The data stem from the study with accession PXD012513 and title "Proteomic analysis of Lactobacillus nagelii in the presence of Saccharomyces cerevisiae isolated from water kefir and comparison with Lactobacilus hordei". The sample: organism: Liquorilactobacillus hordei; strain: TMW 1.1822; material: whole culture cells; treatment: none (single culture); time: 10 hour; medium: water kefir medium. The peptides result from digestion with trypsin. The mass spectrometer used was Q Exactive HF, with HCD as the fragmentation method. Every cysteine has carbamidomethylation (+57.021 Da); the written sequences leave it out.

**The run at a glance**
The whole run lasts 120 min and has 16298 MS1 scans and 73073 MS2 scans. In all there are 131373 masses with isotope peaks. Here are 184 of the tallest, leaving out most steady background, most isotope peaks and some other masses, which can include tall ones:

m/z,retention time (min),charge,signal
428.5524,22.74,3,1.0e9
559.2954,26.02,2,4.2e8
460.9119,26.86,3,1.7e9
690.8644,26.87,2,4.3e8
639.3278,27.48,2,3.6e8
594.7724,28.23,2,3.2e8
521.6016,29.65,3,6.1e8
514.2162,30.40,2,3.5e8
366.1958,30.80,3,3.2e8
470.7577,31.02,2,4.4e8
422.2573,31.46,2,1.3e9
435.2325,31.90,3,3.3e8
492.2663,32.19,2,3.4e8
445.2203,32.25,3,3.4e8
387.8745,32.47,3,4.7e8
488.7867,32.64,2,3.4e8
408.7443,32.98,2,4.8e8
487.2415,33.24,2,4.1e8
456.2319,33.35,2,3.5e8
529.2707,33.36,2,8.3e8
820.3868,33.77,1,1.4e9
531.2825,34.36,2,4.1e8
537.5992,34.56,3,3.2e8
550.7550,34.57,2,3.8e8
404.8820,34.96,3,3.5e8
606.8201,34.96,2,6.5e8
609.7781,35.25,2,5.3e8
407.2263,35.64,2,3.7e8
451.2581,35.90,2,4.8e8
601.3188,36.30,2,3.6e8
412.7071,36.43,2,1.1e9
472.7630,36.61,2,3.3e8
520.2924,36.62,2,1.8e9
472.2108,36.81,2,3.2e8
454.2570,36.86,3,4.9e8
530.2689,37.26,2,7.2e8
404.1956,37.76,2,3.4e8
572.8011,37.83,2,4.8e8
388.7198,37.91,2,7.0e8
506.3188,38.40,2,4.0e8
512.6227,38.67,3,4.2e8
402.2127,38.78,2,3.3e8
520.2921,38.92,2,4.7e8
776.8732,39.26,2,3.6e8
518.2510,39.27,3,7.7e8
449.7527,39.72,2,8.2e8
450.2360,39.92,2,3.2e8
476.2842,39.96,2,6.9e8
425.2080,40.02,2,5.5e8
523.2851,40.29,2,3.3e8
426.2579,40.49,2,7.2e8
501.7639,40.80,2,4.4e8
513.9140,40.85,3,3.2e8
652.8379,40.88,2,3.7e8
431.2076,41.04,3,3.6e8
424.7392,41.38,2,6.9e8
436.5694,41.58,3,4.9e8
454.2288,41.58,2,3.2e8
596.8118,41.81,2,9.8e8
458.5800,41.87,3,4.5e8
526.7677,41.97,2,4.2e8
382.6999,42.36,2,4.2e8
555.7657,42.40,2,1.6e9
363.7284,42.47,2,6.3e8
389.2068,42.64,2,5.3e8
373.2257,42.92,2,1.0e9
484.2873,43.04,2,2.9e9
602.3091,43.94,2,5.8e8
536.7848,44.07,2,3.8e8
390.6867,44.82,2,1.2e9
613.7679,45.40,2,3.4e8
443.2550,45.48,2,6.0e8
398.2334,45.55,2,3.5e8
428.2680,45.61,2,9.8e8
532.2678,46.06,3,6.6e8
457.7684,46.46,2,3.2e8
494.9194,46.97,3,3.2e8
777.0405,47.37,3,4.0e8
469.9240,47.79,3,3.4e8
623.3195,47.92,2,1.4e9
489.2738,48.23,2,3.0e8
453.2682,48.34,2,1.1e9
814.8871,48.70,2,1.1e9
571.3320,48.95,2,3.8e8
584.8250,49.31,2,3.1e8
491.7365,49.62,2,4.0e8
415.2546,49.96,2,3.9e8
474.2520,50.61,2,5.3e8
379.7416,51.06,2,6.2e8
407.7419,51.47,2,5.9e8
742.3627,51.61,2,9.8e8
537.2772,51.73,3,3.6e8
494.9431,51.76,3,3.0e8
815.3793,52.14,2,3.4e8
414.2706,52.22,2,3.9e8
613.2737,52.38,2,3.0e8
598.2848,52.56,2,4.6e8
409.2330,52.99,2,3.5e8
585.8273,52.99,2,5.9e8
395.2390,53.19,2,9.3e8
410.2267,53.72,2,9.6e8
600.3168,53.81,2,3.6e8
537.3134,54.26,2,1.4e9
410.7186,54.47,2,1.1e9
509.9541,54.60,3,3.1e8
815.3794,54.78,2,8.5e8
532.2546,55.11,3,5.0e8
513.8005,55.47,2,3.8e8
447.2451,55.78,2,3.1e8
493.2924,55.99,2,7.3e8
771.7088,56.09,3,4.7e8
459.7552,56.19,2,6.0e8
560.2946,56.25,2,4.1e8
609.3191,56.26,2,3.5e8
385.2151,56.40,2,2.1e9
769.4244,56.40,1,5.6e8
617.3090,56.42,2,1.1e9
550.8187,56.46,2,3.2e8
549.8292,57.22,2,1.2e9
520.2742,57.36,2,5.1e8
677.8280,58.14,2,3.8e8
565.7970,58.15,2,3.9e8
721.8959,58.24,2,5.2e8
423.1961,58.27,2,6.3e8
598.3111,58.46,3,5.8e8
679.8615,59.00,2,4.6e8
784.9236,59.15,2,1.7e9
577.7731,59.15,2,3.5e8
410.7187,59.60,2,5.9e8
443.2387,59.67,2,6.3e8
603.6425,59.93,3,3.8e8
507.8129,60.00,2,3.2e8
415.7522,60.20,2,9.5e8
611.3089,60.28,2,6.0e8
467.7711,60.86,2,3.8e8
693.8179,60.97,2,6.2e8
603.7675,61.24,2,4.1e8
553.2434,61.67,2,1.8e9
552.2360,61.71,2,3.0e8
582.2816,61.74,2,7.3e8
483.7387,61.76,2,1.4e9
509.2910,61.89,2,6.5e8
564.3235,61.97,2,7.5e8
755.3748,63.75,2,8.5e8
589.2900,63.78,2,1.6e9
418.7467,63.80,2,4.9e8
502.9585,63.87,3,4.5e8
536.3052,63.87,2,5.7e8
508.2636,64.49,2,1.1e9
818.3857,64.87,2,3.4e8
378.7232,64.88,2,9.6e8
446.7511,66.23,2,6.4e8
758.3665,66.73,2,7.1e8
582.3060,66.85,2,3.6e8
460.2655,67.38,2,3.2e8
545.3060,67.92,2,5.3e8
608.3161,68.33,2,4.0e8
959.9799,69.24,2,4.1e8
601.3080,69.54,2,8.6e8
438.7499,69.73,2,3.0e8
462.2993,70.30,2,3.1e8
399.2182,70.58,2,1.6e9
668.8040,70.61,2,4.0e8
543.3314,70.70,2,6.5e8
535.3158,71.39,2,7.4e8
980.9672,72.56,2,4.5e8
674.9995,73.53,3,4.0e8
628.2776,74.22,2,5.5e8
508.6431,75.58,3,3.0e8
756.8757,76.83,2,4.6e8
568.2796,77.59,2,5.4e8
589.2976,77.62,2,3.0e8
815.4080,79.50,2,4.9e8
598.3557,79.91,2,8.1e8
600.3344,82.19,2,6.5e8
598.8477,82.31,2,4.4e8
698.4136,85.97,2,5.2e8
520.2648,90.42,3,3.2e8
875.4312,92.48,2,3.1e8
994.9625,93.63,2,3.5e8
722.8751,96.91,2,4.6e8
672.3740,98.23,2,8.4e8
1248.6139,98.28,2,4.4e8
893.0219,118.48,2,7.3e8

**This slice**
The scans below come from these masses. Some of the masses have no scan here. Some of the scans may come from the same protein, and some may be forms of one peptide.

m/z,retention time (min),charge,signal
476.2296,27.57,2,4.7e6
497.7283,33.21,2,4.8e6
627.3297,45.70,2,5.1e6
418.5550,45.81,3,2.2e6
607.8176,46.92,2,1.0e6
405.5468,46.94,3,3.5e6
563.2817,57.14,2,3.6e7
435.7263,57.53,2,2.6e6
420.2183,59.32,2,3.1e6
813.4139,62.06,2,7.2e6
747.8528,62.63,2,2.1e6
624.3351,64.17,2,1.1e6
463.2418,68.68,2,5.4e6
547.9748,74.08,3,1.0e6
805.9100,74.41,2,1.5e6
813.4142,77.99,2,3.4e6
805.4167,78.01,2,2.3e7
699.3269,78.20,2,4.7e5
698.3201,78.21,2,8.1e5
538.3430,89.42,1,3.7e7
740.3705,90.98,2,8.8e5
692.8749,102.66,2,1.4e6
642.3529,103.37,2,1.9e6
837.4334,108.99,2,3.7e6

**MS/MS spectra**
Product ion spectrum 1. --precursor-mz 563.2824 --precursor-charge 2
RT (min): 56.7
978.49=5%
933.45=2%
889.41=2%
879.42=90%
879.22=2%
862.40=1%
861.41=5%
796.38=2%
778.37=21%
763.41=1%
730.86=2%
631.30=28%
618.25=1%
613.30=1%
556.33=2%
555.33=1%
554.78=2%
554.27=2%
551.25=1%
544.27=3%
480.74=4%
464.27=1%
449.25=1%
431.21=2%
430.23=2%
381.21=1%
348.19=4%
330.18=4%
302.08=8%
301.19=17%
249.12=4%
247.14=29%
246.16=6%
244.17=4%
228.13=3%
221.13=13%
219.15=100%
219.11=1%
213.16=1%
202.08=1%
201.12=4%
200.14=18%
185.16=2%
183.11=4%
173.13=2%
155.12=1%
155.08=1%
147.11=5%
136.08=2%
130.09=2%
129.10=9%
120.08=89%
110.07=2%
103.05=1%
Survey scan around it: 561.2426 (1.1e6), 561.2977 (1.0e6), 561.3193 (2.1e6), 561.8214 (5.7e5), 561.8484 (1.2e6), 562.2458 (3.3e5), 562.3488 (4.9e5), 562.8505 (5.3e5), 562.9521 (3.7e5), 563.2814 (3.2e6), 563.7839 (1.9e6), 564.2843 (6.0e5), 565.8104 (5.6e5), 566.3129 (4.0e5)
Candidate sequences: {"FVTFSNEGPK": 0.99}
Protein: HAD family hydrolase (BSQ49_03215, A0A3Q8C8Y8, Liquorilactobacillus hordei)
Peak identities: 120.08 Imm-F | 129.10 y1-H2O+ | 130.09 y1-NH3+ | 147.11 y1+ | 155.08 int(GP) | 173.13 int(VT-CO) | 183.11 int(VT-H2O) | 201.12 int(VT) | 202.08 int(SN) | 219.15 a2+ | 221.13 int(TF-CO) | 244.17 y2+ | 247.14 b2+ | 249.12 int(TF) | 301.19 y3+ | 330.18 b3-H2O+ | 348.19 b3+ | 430.23 y4+ | 431.21 y8-H2O++ | 480.74 y9-H2O++ | 544.27 y5+ | 554.27 p-H2O++ | 613.30 y6-H2O+ | 631.30 y6+ | 778.37 y7+ | 861.41 y8-H2O+ | 862.40 y8-NH3+ | 879.42 y8+ | 978.49 y9+

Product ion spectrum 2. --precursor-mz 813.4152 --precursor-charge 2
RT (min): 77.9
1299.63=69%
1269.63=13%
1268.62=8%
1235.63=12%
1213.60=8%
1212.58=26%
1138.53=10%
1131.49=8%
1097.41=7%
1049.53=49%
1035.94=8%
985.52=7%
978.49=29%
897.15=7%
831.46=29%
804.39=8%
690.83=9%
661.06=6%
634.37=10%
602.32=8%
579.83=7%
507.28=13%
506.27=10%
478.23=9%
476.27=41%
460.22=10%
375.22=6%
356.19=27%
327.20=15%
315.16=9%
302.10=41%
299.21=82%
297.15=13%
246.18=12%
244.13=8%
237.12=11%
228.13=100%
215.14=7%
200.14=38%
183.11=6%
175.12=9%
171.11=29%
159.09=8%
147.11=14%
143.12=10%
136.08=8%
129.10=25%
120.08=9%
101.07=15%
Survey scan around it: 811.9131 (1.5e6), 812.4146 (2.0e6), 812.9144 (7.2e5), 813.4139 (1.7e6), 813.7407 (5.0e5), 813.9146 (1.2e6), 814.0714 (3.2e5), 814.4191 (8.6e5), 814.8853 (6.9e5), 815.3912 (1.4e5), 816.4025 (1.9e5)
Candidate sequences: {"VAGVSYAM[+15.9949]GNAITEVK": 0.99}
Protein: HAD family hydrolase (BSQ49_03215, A0A3Q8C8Y8, Liquorilactobacillus hordei)
Peak identities: 129.10 y1-H2O+ | 136.08 Imm-Y | 143.12 a2+ | 147.11 y1+ | 171.11 b2+ | 200.14 a3+ | 215.14 int(IT) | 228.13 b3+ | 244.13 int(GVS) | 246.18 y2+ | 299.21 a4+ | 315.16 int(AGVS) | 327.20 b4+ | 356.19 int(GNAI) | 375.22 y3+ | 476.27 y4+ | 831.46 y8+ | 978.49 y9+ | 1049.53 y10+ | 1212.58 y11+ | 1235.63 y12-CH4SO+ | 1299.63 y12+

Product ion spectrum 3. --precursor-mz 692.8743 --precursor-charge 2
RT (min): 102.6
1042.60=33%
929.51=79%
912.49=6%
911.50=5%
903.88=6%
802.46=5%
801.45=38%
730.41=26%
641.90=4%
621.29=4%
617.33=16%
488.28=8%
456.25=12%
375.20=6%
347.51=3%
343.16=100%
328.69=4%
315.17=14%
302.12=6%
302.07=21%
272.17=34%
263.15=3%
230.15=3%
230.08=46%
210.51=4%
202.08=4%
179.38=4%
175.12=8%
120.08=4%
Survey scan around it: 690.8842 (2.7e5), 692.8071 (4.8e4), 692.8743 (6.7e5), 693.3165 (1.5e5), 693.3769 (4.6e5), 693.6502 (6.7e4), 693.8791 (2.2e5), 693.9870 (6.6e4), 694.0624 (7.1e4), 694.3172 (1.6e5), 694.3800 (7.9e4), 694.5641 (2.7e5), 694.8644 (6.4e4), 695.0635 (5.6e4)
Candidate sequences: {"NDLIQALEIAER": 0.99}
Protein: ATP-dependent helicase/nuclease subunit A (addA, A0A3Q8C8E3, Liquorilactobacillus hordei)
Peak identities: 175.12 y1+ | 202.08 a2+ | 230.08 b2+ | 315.17 a3+ | 343.16 b3+ | 375.20 y3+ | 456.25 b4+ | 488.28 y4+ | 617.33 y5+ | 730.41 y6+ | 801.45 y7+ | 911.50 y8-H2O+ | 912.49 y8-NH3+ | 929.51 y8+ | 1042.60 y9+

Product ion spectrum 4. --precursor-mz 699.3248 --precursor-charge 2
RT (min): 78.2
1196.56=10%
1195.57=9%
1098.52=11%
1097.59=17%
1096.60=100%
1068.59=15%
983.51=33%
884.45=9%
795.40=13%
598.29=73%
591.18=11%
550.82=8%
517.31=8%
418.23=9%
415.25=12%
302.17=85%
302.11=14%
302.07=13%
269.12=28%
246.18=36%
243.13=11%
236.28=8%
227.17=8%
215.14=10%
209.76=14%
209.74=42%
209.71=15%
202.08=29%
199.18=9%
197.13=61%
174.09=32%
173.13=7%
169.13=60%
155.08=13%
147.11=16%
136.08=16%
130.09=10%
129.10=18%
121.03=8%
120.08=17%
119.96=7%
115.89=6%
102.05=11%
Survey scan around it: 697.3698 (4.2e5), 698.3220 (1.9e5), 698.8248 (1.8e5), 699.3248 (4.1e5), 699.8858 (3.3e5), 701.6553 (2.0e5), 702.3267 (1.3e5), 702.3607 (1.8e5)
Candidate sequences: {"NSPGNMFMVGDVK at M+2": 0.98}
Protein: ATP-dependent helicase/nuclease subunit A (addA, A0A3Q8C8E3, Liquorilactobacillus hordei)
Peak identities: 120.08 Imm-F | 129.10 y1-H2O+ | 130.09 y1-NH3+ | 147.11 y1+ | 174.09 a2+ | 202.08 b2+ | 246.18 y2+ | 418.23 y4+ | 517.31 y5+ | 795.40 y7+

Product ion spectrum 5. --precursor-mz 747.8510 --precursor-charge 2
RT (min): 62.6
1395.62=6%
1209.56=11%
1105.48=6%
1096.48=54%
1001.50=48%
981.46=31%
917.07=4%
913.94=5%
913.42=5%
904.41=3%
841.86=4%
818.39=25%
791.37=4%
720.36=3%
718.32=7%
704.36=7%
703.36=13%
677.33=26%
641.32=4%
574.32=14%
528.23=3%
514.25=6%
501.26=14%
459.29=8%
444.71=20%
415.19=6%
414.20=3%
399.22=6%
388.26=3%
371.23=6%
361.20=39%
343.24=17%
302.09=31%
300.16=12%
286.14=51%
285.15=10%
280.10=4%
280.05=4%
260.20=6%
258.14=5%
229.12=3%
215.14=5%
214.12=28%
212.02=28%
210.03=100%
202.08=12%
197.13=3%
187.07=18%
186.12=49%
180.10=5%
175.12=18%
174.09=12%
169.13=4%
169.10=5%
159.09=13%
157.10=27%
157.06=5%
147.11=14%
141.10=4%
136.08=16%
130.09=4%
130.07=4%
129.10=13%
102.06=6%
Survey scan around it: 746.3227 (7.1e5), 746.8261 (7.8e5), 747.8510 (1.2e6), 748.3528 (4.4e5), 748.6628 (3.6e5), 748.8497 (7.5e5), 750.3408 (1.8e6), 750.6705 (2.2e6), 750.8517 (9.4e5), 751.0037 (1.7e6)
Candidate sequences: {"VGELDYDEDAQLK": 0.99}
Protein: ATP-dependent helicase/nuclease subunit A (addA, A0A3Q8C8E3, Liquorilactobacillus hordei)
Peak identities: 102.06 Imm-E | 129.10 a2+ | 130.09 y1-NH3+ | 136.08 Imm-Y | 147.11 y1+ | 157.10 b2+ | 258.14 a3+ | 260.20 y2+ | 286.14 b3+ | 300.16 int(GEL) | 371.23 y3-NH3+ | 388.26 y3+ | 399.22 b4+ | 415.19 int(GELD) | 459.29 y4+ | 514.25 b5+ | 574.32 y5+ | 703.36 y6+ | 818.39 y7+ | 981.46 y8+ | 1096.48 y9+ | 1209.56 y10+ | 1395.62 y12+

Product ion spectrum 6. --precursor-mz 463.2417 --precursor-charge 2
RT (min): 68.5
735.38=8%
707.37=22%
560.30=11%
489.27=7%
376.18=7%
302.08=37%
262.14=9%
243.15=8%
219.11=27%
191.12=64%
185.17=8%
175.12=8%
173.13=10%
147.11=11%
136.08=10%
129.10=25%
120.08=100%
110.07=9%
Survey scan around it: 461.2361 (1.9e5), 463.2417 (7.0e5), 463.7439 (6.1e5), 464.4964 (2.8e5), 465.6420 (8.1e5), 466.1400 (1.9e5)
Candidate sequences: {"AFFAINKD": 0.99}
Protein: ECF transporter S component (BSQ49_00145, A0A3S6QLP2, Liquorilactobacillus hordei)
Peak identities: 120.08 Imm-F | 191.12 a2+ | 219.11 b2+ | 243.15 int(NK) | 262.14 y2+ | 376.18 y3+ | 489.27 y4+ | 560.30 y5+ | 707.37 y6+

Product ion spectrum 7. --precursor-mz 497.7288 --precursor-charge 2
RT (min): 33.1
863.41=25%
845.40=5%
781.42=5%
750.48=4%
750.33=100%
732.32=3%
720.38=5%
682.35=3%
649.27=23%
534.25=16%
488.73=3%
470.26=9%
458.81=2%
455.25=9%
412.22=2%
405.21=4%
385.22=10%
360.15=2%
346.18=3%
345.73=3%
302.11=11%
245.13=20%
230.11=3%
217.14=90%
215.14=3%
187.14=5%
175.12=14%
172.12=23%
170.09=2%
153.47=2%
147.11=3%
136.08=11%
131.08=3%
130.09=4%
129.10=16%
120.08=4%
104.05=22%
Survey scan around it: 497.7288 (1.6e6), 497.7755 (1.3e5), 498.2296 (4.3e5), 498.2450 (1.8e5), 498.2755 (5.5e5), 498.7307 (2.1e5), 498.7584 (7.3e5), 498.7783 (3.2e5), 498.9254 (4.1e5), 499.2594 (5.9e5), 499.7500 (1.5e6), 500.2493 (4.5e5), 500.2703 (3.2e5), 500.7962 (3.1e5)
Candidate sequences: {"MLTDETER": 0.99}
Protein: ATP-dependent helicase/nuclease subunit A (addA, A0A3Q8C8E3, Liquorilactobacillus hordei)
Peak identities: 104.05 Imm-M | 175.12 y1+ | 187.14 int(LT-CO) | 215.14 int(LT) | 217.14 a2+ | 245.13 b2+ | 346.18 b3+ | 405.21 y3+ | 488.73 p-H2O++ | 534.25 y4+ | 649.27 y5+ | 732.32 y6-H2O+ | 750.33 y6+ | 845.40 y7-H2O+ | 863.41 y7+

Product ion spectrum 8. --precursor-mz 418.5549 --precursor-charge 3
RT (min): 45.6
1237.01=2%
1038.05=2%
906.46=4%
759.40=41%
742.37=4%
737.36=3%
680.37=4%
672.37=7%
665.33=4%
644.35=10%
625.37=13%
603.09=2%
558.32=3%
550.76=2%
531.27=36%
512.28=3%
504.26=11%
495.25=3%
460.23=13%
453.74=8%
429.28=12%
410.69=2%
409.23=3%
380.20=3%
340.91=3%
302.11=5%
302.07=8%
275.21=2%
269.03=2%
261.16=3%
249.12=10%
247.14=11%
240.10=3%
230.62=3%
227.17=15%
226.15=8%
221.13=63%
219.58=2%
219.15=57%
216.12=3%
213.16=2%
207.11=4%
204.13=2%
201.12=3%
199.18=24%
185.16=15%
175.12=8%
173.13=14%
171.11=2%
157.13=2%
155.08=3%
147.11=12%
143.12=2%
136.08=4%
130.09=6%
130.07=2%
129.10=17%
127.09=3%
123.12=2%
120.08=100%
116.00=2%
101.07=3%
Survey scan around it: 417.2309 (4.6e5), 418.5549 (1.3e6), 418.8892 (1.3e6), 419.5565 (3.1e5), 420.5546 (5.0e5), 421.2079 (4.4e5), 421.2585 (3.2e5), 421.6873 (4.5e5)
Relative to scan 1, this peptide measures about 128.09 Da heavier. Shared peaks include scan 1's b2+ and y1+. Shifted by that mass: that scan's y3+ to 429.28 (y4+ here), y4+ to 558.32 (y5+ here), y5+ to 672.37 (y6+ here), y6+ to 759.40 (y7+ here), y7+ to 906.46 (y8+ here).
Candidate sequences: {"FVTFSNEGPKK": 0.99}
Protein: HAD family hydrolase (BSQ49_03215, A0A3Q8C8Y8, Liquorilactobacillus hordei)
Peak identities: 120.08 Imm-F | 127.09 int(GP-CO) | 129.10 y1-H2O+ | 130.09 y1-NH3+ | 147.11 y1+ | 155.08 int(GP) | 173.13 int(VT-CO) | 201.12 int(VT) | 219.15 a2+ | 221.13 int(TF-CO) | 226.15 int(PK) | 247.14 b2+ | 249.12 int(TF) | 275.21 y2+ | 380.20 y7++ | 429.28 y4+ | 453.74 y8++ | 504.26 y9++ | 558.32 y5+ | 672.37 y6+ | 742.37 y7-NH3+ | 759.40 y7+ | 906.46 y8+

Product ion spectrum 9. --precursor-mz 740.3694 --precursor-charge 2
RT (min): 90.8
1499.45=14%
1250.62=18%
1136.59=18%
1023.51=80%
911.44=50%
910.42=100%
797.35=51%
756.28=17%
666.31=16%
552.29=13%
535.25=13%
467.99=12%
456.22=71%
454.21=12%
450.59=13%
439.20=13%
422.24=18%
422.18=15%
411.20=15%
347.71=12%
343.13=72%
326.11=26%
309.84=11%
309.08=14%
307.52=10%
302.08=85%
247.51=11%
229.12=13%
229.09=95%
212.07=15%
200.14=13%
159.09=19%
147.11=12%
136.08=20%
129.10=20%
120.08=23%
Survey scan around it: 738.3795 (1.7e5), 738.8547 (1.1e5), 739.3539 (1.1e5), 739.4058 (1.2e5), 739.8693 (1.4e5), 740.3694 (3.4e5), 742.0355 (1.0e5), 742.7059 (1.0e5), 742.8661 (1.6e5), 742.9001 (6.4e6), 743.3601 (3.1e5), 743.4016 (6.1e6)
Candidate sequences: {"NNNLLIMDEFQK at M+1": 0.99}
Protein: ATP-dependent helicase/nuclease subunit A (addA, A0A3Q8C8E3, Liquorilactobacillus hordei)
Peak identities: 120.08 Imm-F | 129.10 y1-H2O+ | 147.11 y1+ | 212.07 b2-NH3+ | 229.09 b2+ | 326.11 b3-NH3+ | 343.13 b3+ | 422.24 y3+ | 439.20 b4-NH3+ | 456.22 b4+ | 666.31 y5+ | 797.35 y6+ | 910.42 y7+ | 911.44 b8-NH3+ | 1023.51 y8+ | 1136.59 y9+ | 1250.62 y10+

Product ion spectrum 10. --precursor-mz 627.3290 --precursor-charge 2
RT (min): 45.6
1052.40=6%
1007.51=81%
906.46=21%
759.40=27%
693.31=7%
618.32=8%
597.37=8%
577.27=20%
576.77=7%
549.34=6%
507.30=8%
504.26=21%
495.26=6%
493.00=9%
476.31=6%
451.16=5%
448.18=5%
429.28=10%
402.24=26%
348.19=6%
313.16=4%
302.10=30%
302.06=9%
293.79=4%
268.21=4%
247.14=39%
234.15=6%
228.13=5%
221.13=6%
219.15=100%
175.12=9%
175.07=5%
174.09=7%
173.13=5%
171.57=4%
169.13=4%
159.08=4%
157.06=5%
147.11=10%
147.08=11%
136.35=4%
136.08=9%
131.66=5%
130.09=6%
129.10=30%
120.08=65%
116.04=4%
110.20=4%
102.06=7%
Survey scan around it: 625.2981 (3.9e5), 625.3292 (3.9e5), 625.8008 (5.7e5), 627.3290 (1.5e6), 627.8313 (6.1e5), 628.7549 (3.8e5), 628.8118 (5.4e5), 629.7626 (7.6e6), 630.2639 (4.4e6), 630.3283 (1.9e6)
The same neutral mass as scan 8, in a different charge state and at about the same time. Shared peaks include scan 8's b2+, y1+, y4+, y7+, y8+ and y9++.
Candidate sequences: {"FVTFSNEGPKK": 0.99}
Protein: HAD family hydrolase (BSQ49_03215, A0A3Q8C8Y8, Liquorilactobacillus hordei)
Peak identities: 102.06 Imm-E | 120.08 Imm-F | 129.10 y1-H2O+ | 130.09 y1-NH3+ | 147.11 y1+ | 219.15 a2+ | 247.14 b2+ | 348.19 b3+ | 429.28 y4+ | 495.26 b4+ | 504.26 y9++ | 618.32 p-H2O++ | 759.40 y7+ | 906.46 y8+ | 1007.51 y9+

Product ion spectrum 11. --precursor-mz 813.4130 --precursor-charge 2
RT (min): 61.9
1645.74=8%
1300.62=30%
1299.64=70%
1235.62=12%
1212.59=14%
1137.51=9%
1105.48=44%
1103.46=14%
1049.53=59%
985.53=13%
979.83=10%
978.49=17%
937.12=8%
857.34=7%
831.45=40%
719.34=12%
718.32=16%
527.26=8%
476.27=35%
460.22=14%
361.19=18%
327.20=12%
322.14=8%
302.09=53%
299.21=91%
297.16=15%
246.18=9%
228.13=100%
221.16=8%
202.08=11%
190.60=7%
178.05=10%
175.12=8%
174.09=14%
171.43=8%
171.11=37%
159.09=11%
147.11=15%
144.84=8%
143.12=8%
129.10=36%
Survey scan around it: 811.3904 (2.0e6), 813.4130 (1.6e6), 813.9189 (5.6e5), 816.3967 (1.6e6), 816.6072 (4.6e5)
The same precursor as scan 2, but 16 min earlier. The peaks in common include scan 2's b4+, y1+, y2+, y4+, y8+, y9+, y10+ and y11+.
Candidate sequences: {"VAGVSYAM[+15.9949]GNAITEVK": 0.99}
Protein: HAD family hydrolase (BSQ49_03215, A0A3Q8C8Y8, Liquorilactobacillus hordei)
Peak identities: 129.10 y1-H2O+ | 143.12 a2+ | 147.11 y1+ | 171.11 b2+ | 228.13 b3+ | 246.18 y2+ | 299.21 a4+ | 322.14 int(SYA) | 327.20 b4+ | 476.27 y4+ | 831.45 y8+ | 978.49 y9+ | 985.53 y10-CH4SO+ | 1049.53 y10+ | 1212.59 y11+ | 1235.62 y12-CH4SO+

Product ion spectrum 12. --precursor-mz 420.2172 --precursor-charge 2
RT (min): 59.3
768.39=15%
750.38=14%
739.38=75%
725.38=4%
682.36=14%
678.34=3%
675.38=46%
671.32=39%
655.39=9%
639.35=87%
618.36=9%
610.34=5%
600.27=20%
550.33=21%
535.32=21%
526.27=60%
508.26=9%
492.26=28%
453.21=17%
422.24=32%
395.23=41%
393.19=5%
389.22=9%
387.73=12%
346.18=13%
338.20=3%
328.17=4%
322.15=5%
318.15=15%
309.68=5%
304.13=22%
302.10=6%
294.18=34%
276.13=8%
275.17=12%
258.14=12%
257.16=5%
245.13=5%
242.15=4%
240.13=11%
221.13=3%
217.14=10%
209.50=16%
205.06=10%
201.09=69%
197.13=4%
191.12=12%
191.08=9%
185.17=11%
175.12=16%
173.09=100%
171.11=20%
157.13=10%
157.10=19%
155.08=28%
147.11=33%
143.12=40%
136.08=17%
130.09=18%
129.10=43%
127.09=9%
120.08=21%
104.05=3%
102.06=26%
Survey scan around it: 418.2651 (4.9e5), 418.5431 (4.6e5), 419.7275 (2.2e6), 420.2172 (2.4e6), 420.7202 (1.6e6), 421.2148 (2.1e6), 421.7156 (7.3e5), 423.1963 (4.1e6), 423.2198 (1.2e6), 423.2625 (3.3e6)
Candidate sequences: {"AEIMTFK": 0.90}
Protein: ATP-dependent helicase/nuclease subunit A (addA, A0A3Q8C8E3, Liquorilactobacillus hordei)
Peak identities: 102.06 Imm-E | 104.05 Imm-M | 120.08 Imm-F | 129.10 y1-H2O+ | 130.09 y1-NH3+ | 147.11 y1+ | 173.09 a2+ | 201.09 b2+ | 294.18 y2+ | 328.17 int(IMT-H2O) | 346.18 int(IMT) | 395.23 y3+ | 508.26 y4-H2O+ | 526.27 y4+ | 639.35 y5+ | 750.38 y6-H2O+ | 768.39 y6+
Further peaks fit a co-eluting peptide: VGM[+15.9949]IFQK (2+), giving 157.10 b2+ | 275.17 y2+ | 304.13 b3+ | 422.24 y3+ | 535.32 y4+ | 682.36 y5+ | 739.38 y6+

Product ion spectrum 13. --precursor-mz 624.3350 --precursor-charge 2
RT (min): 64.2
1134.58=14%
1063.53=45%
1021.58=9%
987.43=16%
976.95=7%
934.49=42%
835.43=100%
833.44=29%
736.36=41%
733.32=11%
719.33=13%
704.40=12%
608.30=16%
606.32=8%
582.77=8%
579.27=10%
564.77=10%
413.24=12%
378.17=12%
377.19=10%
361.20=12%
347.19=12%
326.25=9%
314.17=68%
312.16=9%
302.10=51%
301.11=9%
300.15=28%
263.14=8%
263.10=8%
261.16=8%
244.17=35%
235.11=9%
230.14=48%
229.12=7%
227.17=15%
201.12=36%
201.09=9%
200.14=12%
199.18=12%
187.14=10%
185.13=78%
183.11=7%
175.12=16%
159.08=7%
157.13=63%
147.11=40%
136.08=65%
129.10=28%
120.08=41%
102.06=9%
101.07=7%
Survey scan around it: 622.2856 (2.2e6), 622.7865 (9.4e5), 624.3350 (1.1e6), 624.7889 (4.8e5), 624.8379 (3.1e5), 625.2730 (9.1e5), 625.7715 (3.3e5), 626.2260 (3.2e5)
Candidate sequences: {"LAEVVQNFAEK": 0.99}
Protein: ATP-dependent helicase/nuclease subunit A (addA, A0A3Q8C8E3, Liquorilactobacillus hordei)
Peak identities: 101.07 Imm-Q | 102.06 Imm-E | 120.08 Imm-F | 129.10 y1-H2O+ | 147.11 y1+ | 157.13 a2+ | 185.13 b2+ | 201.09 int(AE) | 201.12 int(EV-CO) | 229.12 int(EV) | 300.15 int(AEV) | 314.17 b3+ | 347.19 y3+ | 413.24 b4+ | 608.30 y5+ | 719.33 y6-NH3+ | 736.36 y6+ | 835.43 y7+ | 934.49 y8+ | 1063.53 y9+ | 1134.58 y10+

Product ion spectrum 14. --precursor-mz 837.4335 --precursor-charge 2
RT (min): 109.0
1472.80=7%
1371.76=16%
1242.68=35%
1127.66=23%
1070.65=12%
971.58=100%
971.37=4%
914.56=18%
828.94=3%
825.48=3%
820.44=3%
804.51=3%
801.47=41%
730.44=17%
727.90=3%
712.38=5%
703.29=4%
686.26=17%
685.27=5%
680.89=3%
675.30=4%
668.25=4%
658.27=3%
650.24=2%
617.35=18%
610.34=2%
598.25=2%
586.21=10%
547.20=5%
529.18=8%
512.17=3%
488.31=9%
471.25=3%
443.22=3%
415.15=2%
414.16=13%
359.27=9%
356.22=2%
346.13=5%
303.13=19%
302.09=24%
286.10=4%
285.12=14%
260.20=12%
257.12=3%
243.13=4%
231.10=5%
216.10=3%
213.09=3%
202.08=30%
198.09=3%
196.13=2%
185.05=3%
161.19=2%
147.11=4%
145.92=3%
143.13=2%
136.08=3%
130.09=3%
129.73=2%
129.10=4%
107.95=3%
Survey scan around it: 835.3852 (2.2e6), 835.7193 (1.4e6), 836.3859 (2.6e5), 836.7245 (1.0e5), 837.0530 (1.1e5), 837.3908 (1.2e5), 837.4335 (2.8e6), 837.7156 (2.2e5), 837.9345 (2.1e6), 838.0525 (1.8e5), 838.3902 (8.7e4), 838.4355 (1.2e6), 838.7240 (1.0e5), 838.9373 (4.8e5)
Candidate sequences: {"SNTEDGVGLAIEEVLK": 0.99}
Protein: HAD family hydrolase (BSQ49_03215, A0A3Q8C8Y8, Liquorilactobacillus hordei)
Peak identities: 129.10 y1-H2O+ | 130.09 y1-NH3+ | 147.11 y1+ | 185.05 b2-NH3+ | 198.09 int(NT-H2O) | 202.08 b2+ | 213.09 int(TE-H2O) | 216.10 int(NT) | 231.10 int(TE) | 243.13 int(IE) | 260.20 y2+ | 285.12 b3-H2O+ | 286.10 b3-NH3+ | 303.13 b3+ | 346.13 int(TED) | 359.27 y3+ | 414.16 b4-H2O+ | 415.15 b4-NH3+ | 443.22 int(AIEE) | 471.25 int(IEEV) | 488.31 y4+ | 529.18 b5-H2O+ | 547.20 b5+ | 586.21 b6-H2O+ | 617.35 y5+ | 675.30 a7+ | 685.27 b7-H2O+ | 686.26 b7-NH3+ | 703.29 b7+ | 730.44 y6+ | 801.47 y7+ | 914.56 y8+ | 971.58 y9+ | 1070.65 y10+ | 1127.66 y11+ | 1242.68 y12+

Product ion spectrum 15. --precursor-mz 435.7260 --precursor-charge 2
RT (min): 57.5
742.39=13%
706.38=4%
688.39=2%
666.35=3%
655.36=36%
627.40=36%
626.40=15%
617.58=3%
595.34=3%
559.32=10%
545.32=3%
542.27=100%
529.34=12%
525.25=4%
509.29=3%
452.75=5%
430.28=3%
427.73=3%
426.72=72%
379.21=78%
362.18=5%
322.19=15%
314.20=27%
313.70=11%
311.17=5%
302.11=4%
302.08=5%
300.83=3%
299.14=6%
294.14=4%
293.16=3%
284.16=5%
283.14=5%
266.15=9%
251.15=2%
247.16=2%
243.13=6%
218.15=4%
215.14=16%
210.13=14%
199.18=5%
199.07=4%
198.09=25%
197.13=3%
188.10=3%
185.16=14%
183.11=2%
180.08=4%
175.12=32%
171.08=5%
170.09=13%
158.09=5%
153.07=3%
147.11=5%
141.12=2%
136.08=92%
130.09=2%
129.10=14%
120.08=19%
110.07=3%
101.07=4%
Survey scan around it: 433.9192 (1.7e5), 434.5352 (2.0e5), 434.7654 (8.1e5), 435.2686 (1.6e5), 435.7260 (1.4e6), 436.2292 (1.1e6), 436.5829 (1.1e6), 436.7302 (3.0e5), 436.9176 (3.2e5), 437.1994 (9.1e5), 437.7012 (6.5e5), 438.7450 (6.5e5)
Candidate sequences: {"QSIYGFR": 0.99}
Protein: ATP-dependent helicase/nuclease subunit A (addA, A0A3Q8C8E3, Liquorilactobacillus hordei)
Peak identities: 101.07 a1+ | 120.08 Imm-F | 136.08 Imm-Y | 158.09 y1-NH3+ | 175.12 y1+ | 188.10 a2+ | 198.09 b2-H2O+ | 199.07 b2-NH3+ | 311.17 b3-H2O+ | 322.19 y2+ | 362.18 y3-NH3+ | 379.21 y3+ | 426.72 p-H2O++ | 525.25 y4-NH3+ | 542.27 y4+ | 655.36 y5+ | 742.39 y6+

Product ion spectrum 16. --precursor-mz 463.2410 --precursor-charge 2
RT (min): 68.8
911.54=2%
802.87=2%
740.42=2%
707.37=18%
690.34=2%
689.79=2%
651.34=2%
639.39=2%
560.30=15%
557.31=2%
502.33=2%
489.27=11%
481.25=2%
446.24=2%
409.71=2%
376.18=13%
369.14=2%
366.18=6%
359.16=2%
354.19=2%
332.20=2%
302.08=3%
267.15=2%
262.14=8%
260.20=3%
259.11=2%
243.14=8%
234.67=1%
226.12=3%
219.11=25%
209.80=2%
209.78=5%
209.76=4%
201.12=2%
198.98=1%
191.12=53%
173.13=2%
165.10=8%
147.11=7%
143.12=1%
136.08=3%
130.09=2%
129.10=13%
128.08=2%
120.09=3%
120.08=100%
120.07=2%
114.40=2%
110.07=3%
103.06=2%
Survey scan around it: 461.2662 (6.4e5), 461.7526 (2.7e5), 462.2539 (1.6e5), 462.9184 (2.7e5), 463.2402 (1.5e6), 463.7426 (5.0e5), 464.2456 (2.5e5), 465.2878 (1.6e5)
The same precursor as scan 6 and at about the same time. Shared peaks include scan 6's b2+, y2+, y3+, y4+, y5+ and y6+.
Candidate sequences: {"AFFAINKD": 0.99}
Protein: ECF transporter S component (BSQ49_00145, A0A3S6QLP2, Liquorilactobacillus hordei)
Peak identities: 120.08 Imm-F | 191.12 a2+ | 219.11 b2+ | 243.14 int(NK) | 262.14 y2+ | 332.20 int(FAI) | 354.19 y6++ | 359.16 y3-NH3+ | 366.18 b3+ | 376.18 y3+ | 446.24 int(FAIN) | 489.27 y4+ | 560.30 y5+ | 690.34 y6-NH3+ | 707.37 y6+

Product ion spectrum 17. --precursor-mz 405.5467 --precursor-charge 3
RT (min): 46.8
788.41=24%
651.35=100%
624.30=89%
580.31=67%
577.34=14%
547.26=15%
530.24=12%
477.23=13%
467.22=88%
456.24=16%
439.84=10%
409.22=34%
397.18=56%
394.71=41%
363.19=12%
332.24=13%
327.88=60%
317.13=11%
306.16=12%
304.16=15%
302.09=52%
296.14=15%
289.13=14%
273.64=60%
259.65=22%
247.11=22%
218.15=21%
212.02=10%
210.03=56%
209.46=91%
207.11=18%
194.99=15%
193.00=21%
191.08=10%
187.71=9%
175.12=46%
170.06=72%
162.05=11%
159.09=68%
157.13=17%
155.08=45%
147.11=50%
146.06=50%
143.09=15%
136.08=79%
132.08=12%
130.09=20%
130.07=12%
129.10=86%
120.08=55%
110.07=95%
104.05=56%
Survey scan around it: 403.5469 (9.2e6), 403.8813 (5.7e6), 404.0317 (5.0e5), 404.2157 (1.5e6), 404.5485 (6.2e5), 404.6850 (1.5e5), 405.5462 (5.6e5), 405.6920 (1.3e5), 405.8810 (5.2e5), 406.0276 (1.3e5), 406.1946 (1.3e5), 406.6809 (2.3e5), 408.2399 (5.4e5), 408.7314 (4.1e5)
Candidate sequences: {"QANLHALYER": 0.99}
Protein: ATP-dependent helicase/nuclease subunit A (addA, A0A3Q8C8E3, Liquorilactobacillus hordei)
Peak identities: 110.07 Imm-H | 136.08 Imm-Y | 175.12 y1+ | 273.64 b5-H2O++ | 296.14 b3-H2O+ | 304.16 y2+ | 394.71 y6++ | 409.22 b4-H2O+ | 456.24 b8++ | 467.22 y3+ | 547.26 b5-NH3+ | 580.31 y4+ | 651.35 y5+ | 788.41 y6+

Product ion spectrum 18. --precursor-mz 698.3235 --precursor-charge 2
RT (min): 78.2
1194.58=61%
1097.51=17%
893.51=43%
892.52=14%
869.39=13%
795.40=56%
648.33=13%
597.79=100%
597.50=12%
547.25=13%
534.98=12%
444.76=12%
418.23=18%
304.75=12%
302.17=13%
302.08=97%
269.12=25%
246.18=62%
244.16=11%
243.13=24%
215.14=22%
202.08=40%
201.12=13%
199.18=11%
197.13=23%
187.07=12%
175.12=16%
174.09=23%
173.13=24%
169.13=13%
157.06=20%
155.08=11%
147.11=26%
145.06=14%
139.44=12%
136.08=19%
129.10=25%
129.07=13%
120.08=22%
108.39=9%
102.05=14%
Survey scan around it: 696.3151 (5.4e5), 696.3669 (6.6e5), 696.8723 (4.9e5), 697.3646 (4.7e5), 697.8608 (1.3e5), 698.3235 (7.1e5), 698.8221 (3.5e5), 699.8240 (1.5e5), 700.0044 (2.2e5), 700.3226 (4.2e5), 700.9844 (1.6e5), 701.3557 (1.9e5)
Candidate sequences: {"NSPGNMFMVGDVK": 0.99}
Protein: ATP-dependent helicase/nuclease subunit A (addA, A0A3Q8C8E3, Liquorilactobacillus hordei)
Peak identities: 120.08 Imm-F | 129.10 y1-H2O+ | 147.11 y1+ | 155.08 int(PG) | 174.09 a2+ | 202.08 b2+ | 246.18 y2+ | 269.12 int(PGN) | 418.23 y4+ | 597.79 y11++ | 648.33 y6+ | 795.40 y7+ | 1097.51 y10+ | 1194.58 y11+

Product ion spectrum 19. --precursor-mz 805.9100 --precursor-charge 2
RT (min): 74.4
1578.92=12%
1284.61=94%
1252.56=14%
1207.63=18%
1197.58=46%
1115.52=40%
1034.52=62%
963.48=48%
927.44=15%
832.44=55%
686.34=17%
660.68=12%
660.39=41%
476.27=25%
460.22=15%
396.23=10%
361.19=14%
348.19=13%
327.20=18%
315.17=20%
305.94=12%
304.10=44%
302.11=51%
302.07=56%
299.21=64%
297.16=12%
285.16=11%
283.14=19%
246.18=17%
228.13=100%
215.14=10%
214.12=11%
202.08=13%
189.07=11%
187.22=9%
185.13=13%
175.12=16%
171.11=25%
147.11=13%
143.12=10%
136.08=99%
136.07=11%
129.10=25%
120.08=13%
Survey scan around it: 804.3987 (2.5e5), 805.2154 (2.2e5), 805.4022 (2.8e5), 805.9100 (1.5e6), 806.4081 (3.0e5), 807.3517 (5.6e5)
Compared with scan 11, the neutral mass is about 15.01 Da lighter. The peaks in common include scan 11's b2+, b3+, b4+, y1+, y2+ and y4+. Moved by the same mass: that scan's y9+ to 963.48, y10+ to 1034.52, y11+ to 1197.58.
Candidate sequences: {"VAGVSYAMGN[+0.9840]AITEVK": 0.98}
Protein: HAD family hydrolase (BSQ49_03215, A0A3Q8C8Y8, Liquorilactobacillus hordei)
Peak identities: 129.10 y1-H2O+ | 136.08 Imm-Y | 143.12 a2+ | 147.11 y1+ | 171.11 b2+ | 185.13 int(AI) | 189.07 int(MG) | 215.14 int(IT) | 228.13 b3+ | 246.18 y2+ | 299.21 a4+ | 304.10 int(MGN[+0.9840]) | 315.17 int(AGVS) | 327.20 b4+ | 396.23 b5-H2O+ | 476.27 y4+ | 660.39 y6+ | 832.44 y8+ | 963.48 y9+ | 1034.52 y10+ | 1197.58 y11+ | 1284.61 y12+

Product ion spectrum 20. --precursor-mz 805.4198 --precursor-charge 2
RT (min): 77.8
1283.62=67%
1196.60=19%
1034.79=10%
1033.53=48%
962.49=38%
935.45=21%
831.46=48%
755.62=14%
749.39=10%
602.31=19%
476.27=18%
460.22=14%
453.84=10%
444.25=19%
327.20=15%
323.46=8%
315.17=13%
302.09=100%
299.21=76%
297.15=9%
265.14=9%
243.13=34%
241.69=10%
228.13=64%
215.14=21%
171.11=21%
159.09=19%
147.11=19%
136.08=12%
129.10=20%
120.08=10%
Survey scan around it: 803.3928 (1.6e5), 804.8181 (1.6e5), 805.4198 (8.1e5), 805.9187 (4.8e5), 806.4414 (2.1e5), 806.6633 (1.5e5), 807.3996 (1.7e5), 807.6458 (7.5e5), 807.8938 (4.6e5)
Against scan 19, the neutral mass is about 0.98 Da lighter. Shared peaks include scan 19's b2+, b3+, b4+, y1+ and y4+. Shifted by that mass: that scan's y8+ to 831.46, y9+ to 962.49, y10+ to 1033.53, y11+ to 1196.60, y12+ to 1283.62.
Candidate sequences: {"VAGVSYAMGNAITEVK": 0.99}
Protein: HAD family hydrolase (BSQ49_03215, A0A3Q8C8Y8, Liquorilactobacillus hordei)
Peak identities: 129.10 y1-H2O+ | 136.08 Imm-Y | 147.11 y1+ | 171.11 b2+ | 215.14 int(IT) | 228.13 b3+ | 299.21 a4+ | 315.17 int(AGVS) | 327.20 b4+ | 476.27 y4+ | 831.46 y8+ | 962.49 y9+ | 1033.53 y10+ | 1196.60 y11+ | 1283.62 y12+

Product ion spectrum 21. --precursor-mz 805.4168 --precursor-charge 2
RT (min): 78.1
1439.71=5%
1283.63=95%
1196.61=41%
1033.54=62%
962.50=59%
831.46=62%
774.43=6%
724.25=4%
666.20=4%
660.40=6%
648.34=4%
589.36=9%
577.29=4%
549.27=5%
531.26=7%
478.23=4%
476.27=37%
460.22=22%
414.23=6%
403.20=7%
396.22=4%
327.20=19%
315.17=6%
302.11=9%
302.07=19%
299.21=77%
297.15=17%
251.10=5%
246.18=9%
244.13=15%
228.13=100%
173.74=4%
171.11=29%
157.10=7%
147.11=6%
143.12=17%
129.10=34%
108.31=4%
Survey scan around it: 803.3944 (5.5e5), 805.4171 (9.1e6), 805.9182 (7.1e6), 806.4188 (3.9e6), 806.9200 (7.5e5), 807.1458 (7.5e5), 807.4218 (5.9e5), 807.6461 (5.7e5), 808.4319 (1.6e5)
Same precursor as scan 20 and at about the same time. The peaks in common include that scan's b4+, y1+, y4+, y8+, y9+, y10+, y11+ and y12+.
Candidate sequences: {"VAGVSYAMGNAITEVK": 0.99}
Protein: HAD family hydrolase (BSQ49_03215, A0A3Q8C8Y8, Liquorilactobacillus hordei)
Peak identities: 129.10 y1-H2O+ | 143.12 a2+ | 147.11 y1+ | 157.10 int(GV) | 171.11 b2+ | 228.13 b3+ | 244.13 int(GVS) | 246.18 y2+ | 251.10 int(SY) | 299.21 a4+ | 315.17 int(AGVS) | 327.20 b4+ | 396.22 b5-H2O+ | 414.23 b5+ | 476.27 y4+ | 577.29 b6+ | 589.36 y5+ | 648.34 b7+ | 660.40 y6+ | 774.43 y7+ | 831.46 y8+ | 962.50 y9+ | 1033.54 y10+ | 1196.61 y11+ | 1283.63 y12+ | 1439.71 y14+

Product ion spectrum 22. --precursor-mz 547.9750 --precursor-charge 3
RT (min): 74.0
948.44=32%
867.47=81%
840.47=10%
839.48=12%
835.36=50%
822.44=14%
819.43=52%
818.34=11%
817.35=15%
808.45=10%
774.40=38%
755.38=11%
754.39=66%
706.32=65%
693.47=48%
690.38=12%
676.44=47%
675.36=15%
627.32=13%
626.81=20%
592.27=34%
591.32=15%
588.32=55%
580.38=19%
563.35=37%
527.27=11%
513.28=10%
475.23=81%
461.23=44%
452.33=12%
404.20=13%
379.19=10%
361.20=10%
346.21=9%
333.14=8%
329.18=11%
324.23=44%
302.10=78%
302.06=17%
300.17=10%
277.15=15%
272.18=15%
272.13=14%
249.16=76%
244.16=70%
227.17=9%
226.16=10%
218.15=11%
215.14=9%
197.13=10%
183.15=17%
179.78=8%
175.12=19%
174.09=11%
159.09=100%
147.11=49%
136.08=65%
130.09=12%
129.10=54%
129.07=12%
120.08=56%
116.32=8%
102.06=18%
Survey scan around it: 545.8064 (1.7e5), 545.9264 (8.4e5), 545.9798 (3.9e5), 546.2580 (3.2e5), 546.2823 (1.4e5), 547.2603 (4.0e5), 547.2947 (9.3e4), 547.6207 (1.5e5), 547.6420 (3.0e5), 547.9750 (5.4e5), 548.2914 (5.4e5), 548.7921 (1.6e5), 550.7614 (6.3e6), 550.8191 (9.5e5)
Candidate sequences: {"QLKPIILENMDQAK at M+1": 0.99}
Protein: ATP-dependent helicase/nuclease subunit A (addA, A0A3Q8C8E3, Liquorilactobacillus hordei)
Peak identities: 102.06 Imm-E | 129.10 y1-H2O+ | 130.09 y1-NH3+ | 147.11 y1+ | 218.15 y2+ | 329.18 y3-NH3+ | 346.21 y3+ | 452.33 int(LKPI) | 461.23 y4+ | 563.35 b5-NH3+ | 580.38 b5+ | 592.27 y5+ | 676.44 b6-NH3+ | 693.47 b6+ | 706.32 y6+ | 817.35 y7-H2O+ | 818.34 y7-NH3+ | 835.36 y7+ | 948.44 y8+

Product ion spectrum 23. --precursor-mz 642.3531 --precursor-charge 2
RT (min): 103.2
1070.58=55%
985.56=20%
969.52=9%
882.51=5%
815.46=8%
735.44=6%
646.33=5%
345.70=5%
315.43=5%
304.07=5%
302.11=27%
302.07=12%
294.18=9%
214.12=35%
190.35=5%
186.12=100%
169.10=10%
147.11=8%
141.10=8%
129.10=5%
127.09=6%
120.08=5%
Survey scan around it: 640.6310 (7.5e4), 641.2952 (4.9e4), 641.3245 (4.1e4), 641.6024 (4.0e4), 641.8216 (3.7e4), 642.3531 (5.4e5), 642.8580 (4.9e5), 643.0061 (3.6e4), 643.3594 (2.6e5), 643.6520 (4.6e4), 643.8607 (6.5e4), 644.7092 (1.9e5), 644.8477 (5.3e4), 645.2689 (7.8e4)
Candidate sequences: {"NVTSFTNLIFK": 0.99}
Protein: ATP-dependent helicase/nuclease subunit A (addA, A0A3Q8C8E3, Liquorilactobacillus hordei)
Peak identities: 120.08 Imm-F | 129.10 y1-H2O+ | 147.11 y1+ | 186.12 a2+ | 214.12 b2+ | 294.18 y2+ | 735.44 y6+ | 882.51 y7+ | 1070.58 y9+

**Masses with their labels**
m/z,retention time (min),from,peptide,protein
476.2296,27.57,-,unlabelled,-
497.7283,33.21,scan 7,MLTDETER,addA
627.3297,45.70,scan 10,FVTFSNEGPKK,HAD family hydrolase (A0A3Q8C8Y8)
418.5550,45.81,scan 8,FVTFSNEGPKK,HAD family hydrolase (A0A3Q8C8Y8)
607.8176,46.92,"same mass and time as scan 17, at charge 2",QANLHALYER,addA
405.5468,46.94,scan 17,QANLHALYER,addA
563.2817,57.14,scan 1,FVTFSNEGPK,HAD family hydrolase (A0A3Q8C8Y8)
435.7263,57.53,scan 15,QSIYGFR,addA
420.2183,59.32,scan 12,AEIMTFK,addA
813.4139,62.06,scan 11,VAGVSYAM[+15.9949]GNAITEVK,HAD family hydrolase (A0A3Q8C8Y8)
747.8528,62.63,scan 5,VGELDYDEDAQLK,addA
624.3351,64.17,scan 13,LAEVVQNFAEK,addA
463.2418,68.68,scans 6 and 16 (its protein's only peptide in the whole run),AFFAINKD,ECF transporter S component (A0A3S6QLP2) (rests on one peptide)
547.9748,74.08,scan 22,QLKPIILENMDQAK at M+1,addA
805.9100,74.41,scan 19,VAGVSYAMGN[+0.9840]AITEVK,HAD family hydrolase (A0A3Q8C8Y8)
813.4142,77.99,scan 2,VAGVSYAM[+15.9949]GNAITEVK,HAD family hydrolase (A0A3Q8C8Y8)
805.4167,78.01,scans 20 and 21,VAGVSYAMGNAITEVK,HAD family hydrolase (A0A3Q8C8Y8)
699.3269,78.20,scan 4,NSPGNMFMVGDVK at M+2,addA
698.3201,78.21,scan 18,NSPGNMFMVGDVK,addA
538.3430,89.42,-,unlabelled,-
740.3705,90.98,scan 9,NNNLLIMDEFQK at M+1,addA
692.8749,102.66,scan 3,NDLIQALEIAER,addA
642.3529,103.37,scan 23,NVTSFTNLIFK,addA
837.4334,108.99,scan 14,SNTEDGVGLAIEEVLK,HAD family hydrolase (A0A3Q8C8Y8)

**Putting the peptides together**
- Scans 1, 2, 8, 10, 11, 14, 19, 20 and 21: 4 peptides of HAD family hydrolase (BSQ49_03215, A0A3Q8C8Y8, Liquorilactobacillus hordei). These scans cover residues 171-181, 247-262 and 271-286 of its 288 residues.
- Scans 3, 4, 5, 7, 9, 12, 13, 15, 17, 18, 22 and 23: 11 peptides of ATP-dependent helicase/nuclease subunit A (addA, A0A3Q8C8E3, Liquorilactobacillus hordei). These scans cover residues 126-133, 216-241, 275-281, 342-352, 419-438, 477-487, 494-506, 596-607 and 746-755 of its 1245 residues.